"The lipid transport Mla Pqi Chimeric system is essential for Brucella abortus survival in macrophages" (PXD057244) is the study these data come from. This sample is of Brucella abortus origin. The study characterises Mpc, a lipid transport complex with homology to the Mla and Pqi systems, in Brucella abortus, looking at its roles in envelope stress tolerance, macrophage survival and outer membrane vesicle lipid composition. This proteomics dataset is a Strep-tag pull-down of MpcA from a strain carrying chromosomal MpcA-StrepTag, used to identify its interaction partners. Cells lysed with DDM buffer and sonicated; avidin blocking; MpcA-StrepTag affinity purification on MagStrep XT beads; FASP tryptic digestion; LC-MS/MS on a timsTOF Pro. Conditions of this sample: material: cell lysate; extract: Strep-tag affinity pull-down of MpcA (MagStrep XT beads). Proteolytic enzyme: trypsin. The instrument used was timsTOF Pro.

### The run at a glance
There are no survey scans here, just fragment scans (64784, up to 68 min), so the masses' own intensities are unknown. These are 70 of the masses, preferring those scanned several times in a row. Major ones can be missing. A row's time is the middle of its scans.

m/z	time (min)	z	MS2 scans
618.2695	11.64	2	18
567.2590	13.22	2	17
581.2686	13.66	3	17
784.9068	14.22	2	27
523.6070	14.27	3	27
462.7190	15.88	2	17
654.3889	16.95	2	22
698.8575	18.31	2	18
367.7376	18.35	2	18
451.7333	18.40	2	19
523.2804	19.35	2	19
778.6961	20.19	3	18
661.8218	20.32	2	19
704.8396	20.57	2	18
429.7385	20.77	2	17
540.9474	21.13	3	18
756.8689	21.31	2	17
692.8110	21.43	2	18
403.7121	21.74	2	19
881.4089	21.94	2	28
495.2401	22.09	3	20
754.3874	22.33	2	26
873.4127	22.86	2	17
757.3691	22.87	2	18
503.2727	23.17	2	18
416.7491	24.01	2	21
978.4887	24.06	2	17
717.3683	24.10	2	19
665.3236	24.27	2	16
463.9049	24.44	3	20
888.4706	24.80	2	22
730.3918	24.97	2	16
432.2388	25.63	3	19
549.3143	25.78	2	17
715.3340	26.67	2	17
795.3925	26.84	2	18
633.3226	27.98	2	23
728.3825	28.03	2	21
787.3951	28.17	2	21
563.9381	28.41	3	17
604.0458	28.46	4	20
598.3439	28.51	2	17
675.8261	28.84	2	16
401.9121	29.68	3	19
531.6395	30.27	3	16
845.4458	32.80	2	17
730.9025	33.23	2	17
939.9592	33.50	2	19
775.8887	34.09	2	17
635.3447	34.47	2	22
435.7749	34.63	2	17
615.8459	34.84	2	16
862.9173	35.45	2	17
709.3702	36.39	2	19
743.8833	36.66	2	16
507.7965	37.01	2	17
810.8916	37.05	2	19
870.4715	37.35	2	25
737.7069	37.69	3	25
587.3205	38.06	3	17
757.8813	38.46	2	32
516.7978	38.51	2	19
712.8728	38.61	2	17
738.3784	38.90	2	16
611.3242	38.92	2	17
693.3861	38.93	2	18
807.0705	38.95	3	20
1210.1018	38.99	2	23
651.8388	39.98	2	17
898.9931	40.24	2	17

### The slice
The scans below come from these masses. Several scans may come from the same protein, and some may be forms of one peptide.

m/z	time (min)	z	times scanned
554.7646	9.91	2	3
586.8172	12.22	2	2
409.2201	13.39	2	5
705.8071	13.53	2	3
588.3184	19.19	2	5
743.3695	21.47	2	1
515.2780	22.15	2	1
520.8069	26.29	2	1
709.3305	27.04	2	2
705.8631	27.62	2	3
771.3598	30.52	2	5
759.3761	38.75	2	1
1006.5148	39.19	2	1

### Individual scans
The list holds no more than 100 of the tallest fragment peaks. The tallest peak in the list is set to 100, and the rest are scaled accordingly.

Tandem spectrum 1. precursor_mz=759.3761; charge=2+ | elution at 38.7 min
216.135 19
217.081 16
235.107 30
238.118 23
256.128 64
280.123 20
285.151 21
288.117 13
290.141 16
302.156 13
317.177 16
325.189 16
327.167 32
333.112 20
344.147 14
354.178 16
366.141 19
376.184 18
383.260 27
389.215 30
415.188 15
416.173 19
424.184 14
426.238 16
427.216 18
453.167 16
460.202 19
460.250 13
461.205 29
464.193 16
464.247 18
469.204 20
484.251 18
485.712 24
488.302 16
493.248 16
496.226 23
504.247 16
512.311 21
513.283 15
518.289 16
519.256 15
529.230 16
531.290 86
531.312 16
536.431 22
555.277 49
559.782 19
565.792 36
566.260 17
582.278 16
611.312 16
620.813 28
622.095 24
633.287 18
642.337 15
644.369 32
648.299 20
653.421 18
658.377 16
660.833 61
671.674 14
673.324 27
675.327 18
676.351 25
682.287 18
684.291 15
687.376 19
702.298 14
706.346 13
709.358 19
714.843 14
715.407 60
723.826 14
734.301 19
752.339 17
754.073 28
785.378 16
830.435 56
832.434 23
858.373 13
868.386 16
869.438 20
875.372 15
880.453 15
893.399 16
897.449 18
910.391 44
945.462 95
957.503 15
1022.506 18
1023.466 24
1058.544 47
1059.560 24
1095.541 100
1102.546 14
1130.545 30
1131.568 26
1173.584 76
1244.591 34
Likeliest peptide: ATTADLDDALAAVDR
Confidence in the match: 99%
Peak labels: 256.128: b_3-H2O | 288.117: internal-TAD | 290.141: y_2 | 327.167: b_4-H2O | 389.215: y_3 | 460.202: b_5 | 460.250: y_4 | 513.283: y_5-H2O | 531.290: y_5 | 555.277: b_6-H2O | 644.369: y_6 | 673.324: y_13++ | 714.843: y_14-H2O++ | 715.407: y_7 | 830.435: y_8 | 945.462: y_9 | 1058.544: y_10 | 1173.584: y_11 | 1244.591: y_12

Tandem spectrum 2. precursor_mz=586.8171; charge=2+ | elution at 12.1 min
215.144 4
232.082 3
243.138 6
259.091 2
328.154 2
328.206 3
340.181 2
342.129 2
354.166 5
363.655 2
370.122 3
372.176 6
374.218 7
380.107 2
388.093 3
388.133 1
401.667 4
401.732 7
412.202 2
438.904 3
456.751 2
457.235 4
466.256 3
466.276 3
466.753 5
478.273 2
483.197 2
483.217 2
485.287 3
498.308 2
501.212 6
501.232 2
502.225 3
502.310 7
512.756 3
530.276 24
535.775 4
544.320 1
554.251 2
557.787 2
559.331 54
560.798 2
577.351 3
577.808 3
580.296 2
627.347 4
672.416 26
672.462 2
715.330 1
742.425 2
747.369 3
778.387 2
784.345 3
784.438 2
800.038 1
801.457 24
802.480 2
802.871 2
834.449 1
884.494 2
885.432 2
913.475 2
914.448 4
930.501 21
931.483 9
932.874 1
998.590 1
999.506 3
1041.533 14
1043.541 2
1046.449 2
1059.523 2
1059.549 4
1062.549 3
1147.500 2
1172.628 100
Likeliest peptide: IEEELGKQAR
Confidence in the match: 99%
Peak labels: 243.138: b_2 | 259.091: internal-EE | 354.166: b_3-H2O | 372.176: b_3 | 374.218: y_3 | 388.133: internal-EEE | 456.751: y_8-H2O++ | 457.235: y_8-NH3++ | 483.217: b_4-H2O | 485.287: y_4-NH3 | 501.212: b_4 | 502.310: y_4 | 530.276: y_9++ | 559.331: y_5 | 577.808: precursor-H2O++ | 672.416: y_6 | 784.438: y_7-NH3 | 801.457: y_7 | 913.475: y_8-NH3 | 930.501: y_8 | 1041.533: y_9-H2O | 1059.549: y_9 | 1172.628: precursor

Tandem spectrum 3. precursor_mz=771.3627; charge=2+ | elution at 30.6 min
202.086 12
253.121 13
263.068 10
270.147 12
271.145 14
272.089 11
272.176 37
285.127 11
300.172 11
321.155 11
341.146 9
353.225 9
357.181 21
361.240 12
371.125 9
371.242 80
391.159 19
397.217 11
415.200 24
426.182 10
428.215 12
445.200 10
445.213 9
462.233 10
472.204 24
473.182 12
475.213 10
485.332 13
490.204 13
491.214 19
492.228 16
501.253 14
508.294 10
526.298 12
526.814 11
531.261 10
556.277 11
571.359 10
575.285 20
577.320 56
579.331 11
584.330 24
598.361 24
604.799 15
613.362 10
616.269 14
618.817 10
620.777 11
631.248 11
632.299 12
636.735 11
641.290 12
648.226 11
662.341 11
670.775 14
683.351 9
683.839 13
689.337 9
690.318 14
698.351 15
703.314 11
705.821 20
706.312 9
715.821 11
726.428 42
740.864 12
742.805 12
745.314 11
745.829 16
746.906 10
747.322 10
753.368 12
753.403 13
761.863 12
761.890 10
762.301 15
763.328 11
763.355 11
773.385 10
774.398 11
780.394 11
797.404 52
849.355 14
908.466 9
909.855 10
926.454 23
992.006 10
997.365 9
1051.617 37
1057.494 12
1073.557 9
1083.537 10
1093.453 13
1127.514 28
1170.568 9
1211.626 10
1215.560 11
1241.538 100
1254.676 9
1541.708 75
Likeliest peptide: no peptide assigned

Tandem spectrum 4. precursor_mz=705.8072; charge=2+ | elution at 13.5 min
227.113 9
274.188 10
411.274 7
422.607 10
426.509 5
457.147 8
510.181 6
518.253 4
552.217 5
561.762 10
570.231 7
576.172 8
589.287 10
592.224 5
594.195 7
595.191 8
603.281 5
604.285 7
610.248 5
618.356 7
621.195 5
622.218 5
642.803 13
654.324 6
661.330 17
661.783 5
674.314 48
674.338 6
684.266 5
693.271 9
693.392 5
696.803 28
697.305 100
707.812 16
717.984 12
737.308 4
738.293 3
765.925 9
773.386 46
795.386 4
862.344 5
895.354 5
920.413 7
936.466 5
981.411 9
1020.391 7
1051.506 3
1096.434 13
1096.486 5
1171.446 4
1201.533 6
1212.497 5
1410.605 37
Likeliest peptide: QC(cam)ADYVAANQDR
Confidence in the match: 90%
Peak labels: 457.147: b_4-H2O | 561.762: y_10++ | 603.281: y_5 | 621.195: b_5-NH3 | 674.314: y_6 | 696.803: precursor-H2O++ | 697.305: precursor-NH3++ | 773.386: y_7 | 862.344: b_8-NH3 | 936.466: y_8 | 1410.605: precursor

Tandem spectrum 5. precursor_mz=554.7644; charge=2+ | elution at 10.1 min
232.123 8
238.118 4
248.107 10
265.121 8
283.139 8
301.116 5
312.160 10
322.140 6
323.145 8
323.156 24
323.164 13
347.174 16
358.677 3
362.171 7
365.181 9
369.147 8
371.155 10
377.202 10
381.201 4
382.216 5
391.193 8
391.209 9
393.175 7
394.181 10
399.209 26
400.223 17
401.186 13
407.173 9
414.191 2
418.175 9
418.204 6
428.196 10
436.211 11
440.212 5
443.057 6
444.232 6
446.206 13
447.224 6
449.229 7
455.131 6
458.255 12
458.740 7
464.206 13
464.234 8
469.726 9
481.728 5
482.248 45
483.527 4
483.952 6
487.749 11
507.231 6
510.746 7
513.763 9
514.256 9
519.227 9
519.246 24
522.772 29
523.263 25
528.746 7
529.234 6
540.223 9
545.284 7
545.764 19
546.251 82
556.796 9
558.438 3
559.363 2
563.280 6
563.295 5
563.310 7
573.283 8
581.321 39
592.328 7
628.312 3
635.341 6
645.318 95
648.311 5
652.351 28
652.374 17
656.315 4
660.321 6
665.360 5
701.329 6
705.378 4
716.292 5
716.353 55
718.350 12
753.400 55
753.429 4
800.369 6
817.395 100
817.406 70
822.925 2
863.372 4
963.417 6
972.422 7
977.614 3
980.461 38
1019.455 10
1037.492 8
Likeliest peptide: AGYTAVM(ox)SHR
Confidence in the match: 99%
Peak labels: 322.140: internal-GYT | 323.164: y_5++ | 358.677: y_6++ | 365.181: a_4 | 381.201: y_3-H2O | 393.175: b_4 | 399.209: y_3 | 446.206: b_5-H2O | 464.206: b_5 | 481.728: y_8-H2O++ | 482.248: y_4-CH4SO | 519.246: y_9++ | 545.764: precursor-H2O++ | 546.251: y_4 | 563.280: b_6 | 645.318: y_5 | 652.351: y_6-CH4SO | 716.353: y_6 | 753.400: y_7-CH4SO | 800.369: y_7-NH3 | 817.395: y_7 | 963.417: y_8-NH3 | 980.461: y_8 | 1019.455: y_9-H2O | 1037.492: y_9

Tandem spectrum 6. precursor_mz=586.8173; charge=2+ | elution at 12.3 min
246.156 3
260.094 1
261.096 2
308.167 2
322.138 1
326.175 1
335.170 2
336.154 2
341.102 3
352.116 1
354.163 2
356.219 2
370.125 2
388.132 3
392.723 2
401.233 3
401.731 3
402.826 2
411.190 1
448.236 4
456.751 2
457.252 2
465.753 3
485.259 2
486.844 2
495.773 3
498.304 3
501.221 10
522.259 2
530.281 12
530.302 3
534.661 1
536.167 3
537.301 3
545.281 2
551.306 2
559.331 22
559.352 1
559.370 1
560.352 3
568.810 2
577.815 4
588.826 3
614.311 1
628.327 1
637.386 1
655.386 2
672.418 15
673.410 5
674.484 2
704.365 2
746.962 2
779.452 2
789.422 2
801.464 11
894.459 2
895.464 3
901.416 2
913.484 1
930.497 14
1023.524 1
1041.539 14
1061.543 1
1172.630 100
Same precursor as scan 2 and at about the same time. The peaks in common include that scan's b_4, y_5, y_6, y_7, y_8 and y_9++.
Likeliest peptide: IEEELGKQAR
Confidence in the match: 99%
Peak labels: 246.156: y_2 | 354.163: b_3-H2O | 392.723: y_7-NH3++ | 401.233: y_7++ | 401.731: y_7++ M+1 | 456.751: y_8-H2O++ | 457.252: y_8-H2O++ M+1 | 465.753: y_8++ | 501.221: b_4 | 530.281: y_9++ | 559.331: y_5 | 577.815: precursor-H2O++ | 614.311: b_5 | 655.386: y_6-NH3 | 672.418: y_6 | 801.464: y_7 | 913.484: y_8-NH3 | 930.497: y_8 | 1041.539: y_9-H2O | 1172.630: precursor

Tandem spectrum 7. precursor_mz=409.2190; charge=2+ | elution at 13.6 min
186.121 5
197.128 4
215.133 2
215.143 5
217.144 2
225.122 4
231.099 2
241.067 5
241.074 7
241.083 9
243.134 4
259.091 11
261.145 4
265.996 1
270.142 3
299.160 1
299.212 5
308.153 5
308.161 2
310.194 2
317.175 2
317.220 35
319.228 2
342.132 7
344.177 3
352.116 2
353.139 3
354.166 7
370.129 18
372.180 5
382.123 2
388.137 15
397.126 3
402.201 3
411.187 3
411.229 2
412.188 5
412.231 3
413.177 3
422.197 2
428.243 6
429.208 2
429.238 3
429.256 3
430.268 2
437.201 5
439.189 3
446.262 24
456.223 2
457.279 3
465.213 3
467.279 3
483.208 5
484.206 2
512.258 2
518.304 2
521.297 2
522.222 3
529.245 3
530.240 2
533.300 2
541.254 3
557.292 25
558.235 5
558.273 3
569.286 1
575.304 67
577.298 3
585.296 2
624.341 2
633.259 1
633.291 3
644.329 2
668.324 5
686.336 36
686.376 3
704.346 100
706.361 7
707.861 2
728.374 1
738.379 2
Relative to scan 2, this peptide measures about 355.20 Da lighter. Shared peaks include that scan's b_2 and b_3. Moved by the same mass: scan 2's y_6 to 317.220 (y_3 here), y_7 to 446.262 (y_4 here), y_8 to 575.304 (y_5 here), y_9 to 704.346 (y_6 here).
Likeliest peptide: IEEELGK
Confidence in the match: 98%
Peak labels: 215.143: a_2 | 225.122: b_2-H2O | 231.099: internal-EE-CO | 241.083: internal-EE-H2O | 243.134: b_2 | 259.091: internal-EE | 317.220: y_3 | 354.166: b_3-H2O | 372.180: b_3 | 388.137: internal-EEE | 429.238: y_4-NH3 | 446.262: y_4 | 483.208: b_4-H2O | 557.292: y_5-H2O | 558.273: y_5-NH3 | 575.304: y_5 | 686.336: y_6-H2O | 704.346: y_6

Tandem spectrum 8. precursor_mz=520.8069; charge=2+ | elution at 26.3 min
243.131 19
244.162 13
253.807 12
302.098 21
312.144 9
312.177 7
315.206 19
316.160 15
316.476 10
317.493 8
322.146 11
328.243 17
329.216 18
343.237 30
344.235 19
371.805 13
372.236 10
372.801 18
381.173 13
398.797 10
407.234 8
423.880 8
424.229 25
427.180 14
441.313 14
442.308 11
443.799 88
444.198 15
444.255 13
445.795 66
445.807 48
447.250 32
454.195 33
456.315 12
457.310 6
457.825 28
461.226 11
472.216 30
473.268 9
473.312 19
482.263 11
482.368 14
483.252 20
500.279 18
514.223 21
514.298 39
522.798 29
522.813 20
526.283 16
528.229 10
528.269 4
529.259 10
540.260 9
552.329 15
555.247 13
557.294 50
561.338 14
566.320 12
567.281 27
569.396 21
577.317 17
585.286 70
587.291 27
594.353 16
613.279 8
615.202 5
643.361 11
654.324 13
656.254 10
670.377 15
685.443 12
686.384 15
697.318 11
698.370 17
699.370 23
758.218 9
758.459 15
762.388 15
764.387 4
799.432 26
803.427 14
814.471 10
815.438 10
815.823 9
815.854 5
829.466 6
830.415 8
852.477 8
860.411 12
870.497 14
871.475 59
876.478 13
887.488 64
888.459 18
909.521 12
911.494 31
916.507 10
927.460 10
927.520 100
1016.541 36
Likeliest peptide: unknown

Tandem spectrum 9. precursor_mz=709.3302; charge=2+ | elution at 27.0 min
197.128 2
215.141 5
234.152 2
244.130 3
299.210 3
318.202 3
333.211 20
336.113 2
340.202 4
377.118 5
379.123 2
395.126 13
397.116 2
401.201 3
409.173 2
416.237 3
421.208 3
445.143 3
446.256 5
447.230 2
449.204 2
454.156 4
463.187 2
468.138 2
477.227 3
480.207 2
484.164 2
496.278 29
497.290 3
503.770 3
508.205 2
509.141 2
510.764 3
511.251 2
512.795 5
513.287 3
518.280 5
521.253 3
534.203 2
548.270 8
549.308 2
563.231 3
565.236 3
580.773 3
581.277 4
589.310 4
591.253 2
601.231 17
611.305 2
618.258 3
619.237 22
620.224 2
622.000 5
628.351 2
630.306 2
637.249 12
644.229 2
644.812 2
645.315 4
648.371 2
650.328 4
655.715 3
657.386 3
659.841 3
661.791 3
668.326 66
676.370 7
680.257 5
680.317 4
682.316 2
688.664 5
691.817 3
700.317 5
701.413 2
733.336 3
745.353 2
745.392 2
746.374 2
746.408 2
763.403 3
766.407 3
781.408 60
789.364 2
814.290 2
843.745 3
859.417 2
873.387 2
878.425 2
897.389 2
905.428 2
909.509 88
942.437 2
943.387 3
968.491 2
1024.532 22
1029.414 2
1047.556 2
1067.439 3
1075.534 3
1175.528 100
Likeliest peptide: no reliable match

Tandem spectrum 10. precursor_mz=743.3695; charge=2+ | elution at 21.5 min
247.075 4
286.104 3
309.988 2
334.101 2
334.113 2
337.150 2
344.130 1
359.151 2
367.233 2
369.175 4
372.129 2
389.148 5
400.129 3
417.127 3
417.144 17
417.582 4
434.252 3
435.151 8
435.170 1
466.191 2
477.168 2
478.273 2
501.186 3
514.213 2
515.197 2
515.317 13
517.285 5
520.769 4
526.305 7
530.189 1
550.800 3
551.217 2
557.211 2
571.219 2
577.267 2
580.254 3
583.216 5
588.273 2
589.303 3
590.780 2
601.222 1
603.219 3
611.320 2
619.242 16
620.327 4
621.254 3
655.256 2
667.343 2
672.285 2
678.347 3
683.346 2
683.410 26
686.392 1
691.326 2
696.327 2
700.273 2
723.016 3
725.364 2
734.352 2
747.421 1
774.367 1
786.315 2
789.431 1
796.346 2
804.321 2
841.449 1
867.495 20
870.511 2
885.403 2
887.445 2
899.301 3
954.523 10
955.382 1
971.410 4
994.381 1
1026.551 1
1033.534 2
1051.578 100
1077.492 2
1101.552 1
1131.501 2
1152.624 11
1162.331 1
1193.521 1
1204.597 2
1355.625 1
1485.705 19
Likeliest peptide: MDSTPSPSPAPASIK
Confidence in the match: 99%
Peak labels: 247.075: b_2 | 334.101: b_3 | 369.175: internal-PSPS | 417.144: b_4-H2O | 434.252: y_9++ | 435.151: b_4 | 515.317: y_5 | 517.285: y_11-H2O++ | 601.222: b_6-H2O | 611.320: y_13-H2O++ | 619.242: b_6 | 620.327: y_13++ | 683.410: y_7 | 734.352: precursor-H2O++ | 867.495: y_9 | 954.523: y_10 | 971.410: b_10 | 1051.578: y_11 | 1152.624: y_12

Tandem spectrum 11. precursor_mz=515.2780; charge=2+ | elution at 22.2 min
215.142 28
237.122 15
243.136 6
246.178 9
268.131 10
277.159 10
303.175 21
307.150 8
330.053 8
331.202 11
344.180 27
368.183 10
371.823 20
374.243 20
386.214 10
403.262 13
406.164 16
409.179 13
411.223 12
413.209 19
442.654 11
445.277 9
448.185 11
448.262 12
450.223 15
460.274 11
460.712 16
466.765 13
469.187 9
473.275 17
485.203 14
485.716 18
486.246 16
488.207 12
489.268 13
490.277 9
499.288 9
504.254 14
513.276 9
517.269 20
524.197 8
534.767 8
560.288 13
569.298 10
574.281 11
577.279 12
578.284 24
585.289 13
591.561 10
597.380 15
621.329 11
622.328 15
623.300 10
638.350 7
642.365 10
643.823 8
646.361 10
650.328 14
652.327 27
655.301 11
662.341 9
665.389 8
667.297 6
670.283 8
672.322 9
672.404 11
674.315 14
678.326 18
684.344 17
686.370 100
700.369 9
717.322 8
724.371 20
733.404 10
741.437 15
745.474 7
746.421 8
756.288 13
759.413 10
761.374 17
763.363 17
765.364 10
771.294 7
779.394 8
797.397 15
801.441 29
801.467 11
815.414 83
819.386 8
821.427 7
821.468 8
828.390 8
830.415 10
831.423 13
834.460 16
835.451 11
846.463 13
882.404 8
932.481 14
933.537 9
Likeliest peptide: TIEPEALEK
Confidence in the match: 90%
Peak labels: 215.142: b_2 | 344.180: b_3 | 460.274: y_4 | 623.300: b_6-H2O | 686.370: y_6 | 797.397: y_7-H2O | 815.414: y_7

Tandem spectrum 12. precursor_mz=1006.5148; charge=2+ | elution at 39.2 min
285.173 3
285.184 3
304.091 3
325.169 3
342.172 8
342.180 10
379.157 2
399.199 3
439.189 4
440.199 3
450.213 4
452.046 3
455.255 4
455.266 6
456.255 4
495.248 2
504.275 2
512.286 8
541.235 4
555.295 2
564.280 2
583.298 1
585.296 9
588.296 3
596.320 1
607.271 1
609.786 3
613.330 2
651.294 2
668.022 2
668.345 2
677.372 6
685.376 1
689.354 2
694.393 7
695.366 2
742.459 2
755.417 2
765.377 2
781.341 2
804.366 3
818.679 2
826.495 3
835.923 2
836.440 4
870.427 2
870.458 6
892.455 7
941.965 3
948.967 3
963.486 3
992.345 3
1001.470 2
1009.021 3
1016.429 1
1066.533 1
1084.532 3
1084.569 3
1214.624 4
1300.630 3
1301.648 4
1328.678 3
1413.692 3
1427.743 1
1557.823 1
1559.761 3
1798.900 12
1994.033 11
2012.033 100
Likeliest peptide: VNQIGSLSETLDAVETAHK
Confidence in the match: 99%
Peak labels: 342.180: b_3 | 455.266: b_4 | 456.255: y_4 | 495.248: b_5-NH3 | 512.286: b_5 | 585.296: y_5 | 694.393: b_7-H2O | 695.366: b_7-NH3 | 755.417: y_7 | 835.923: y_16++ | 870.427: y_8 | 1066.533: y_10-H2O | 1084.569: y_10 | 1300.630: y_12 | 1328.678: b_13 | 1427.743: b_14 | 1798.900: y_17 | 2012.033: precursor

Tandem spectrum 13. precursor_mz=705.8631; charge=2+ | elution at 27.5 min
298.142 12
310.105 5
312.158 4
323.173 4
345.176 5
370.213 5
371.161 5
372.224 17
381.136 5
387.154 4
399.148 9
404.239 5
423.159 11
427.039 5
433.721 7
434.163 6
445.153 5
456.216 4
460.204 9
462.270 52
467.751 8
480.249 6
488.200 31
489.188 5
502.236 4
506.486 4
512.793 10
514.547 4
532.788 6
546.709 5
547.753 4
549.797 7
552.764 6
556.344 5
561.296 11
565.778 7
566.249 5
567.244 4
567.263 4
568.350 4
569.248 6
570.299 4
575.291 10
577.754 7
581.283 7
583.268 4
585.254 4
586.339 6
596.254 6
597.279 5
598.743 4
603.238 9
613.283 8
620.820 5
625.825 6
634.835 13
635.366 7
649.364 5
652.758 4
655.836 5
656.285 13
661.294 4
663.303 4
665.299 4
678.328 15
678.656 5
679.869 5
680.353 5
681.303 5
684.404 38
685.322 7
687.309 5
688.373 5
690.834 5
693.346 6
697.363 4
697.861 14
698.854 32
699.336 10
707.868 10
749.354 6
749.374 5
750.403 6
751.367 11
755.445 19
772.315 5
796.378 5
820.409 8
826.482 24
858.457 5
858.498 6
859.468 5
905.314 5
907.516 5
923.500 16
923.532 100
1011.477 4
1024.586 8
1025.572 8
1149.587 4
Likeliest peptide: AAEDTPAAPAELVR
Confidence in the match: 99%
Peak labels: 298.142: internal-PAE | 387.154: b_4 | 460.204: a_5 | 462.270: y_9++ | 488.200: b_5 | 512.793: y_10++ | 561.296: y_11-H2O++ | 567.244: b_6-H2O | 570.299: y_11++ | 585.254: b_6 | 625.825: y_12-H2O++ | 634.835: y_12++ | 656.285: b_7 | 684.404: y_6 | 697.363: precursor-NH3++ | 755.445: y_7 | 826.482: y_8 | 923.532: y_9 | 1024.586: y_10

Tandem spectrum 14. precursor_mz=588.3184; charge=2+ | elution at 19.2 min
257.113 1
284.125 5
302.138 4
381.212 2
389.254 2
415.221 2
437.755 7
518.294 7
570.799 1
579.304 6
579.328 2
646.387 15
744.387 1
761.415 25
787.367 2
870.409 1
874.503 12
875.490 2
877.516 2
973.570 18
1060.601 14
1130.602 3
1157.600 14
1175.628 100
Likeliest peptide: not identified

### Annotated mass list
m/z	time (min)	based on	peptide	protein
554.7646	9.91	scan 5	AGYTAVM(ox)SHR	eno
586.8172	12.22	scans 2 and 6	IEEELGKQAR	eno
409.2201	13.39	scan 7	IEEELGK	eno
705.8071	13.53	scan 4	QC(cam)ADYVAANQDR	SIS domain protein (Q578J7)
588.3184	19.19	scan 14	no label	-
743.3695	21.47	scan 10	MDSTPSPSPAPASIK	SIS domain protein (Q578J7)
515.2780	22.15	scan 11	TIEPEALEK	SIS domain protein (Q578J7)
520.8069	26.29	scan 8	no label	-
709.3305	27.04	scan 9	no label	-
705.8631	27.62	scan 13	AAEDTPAAPAELVR	Aldehyde dehydrogenase family protein (F8WJS8)
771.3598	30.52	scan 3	no label	-
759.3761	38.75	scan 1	ATTADLDDALAAVDR	Aldehyde dehydrogenase family protein (F8WJS8)
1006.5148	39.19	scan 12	VNQIGSLSETLDAVETAHK	eno

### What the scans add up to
- Scans 1 and 13: 2 peptides of Aldehyde dehydrogenase family protein (BruAb2_1016, F8WJS8). These scans cover residues 42-56 and 178-191 of its 480 residues.
- Scans 2, 5, 6, 7 and 12: 4 peptides of Enolase (eno, Q57D07). These scans cover residues 337-365 and 406-415 of its 425 residues.
- Scans 4, 10 and 11: 3 peptides of SIS domain protein (BruAb2_0518, Q578J7). These scans cover residues 1-15, 34-45 and 131-139 of its 276 residues.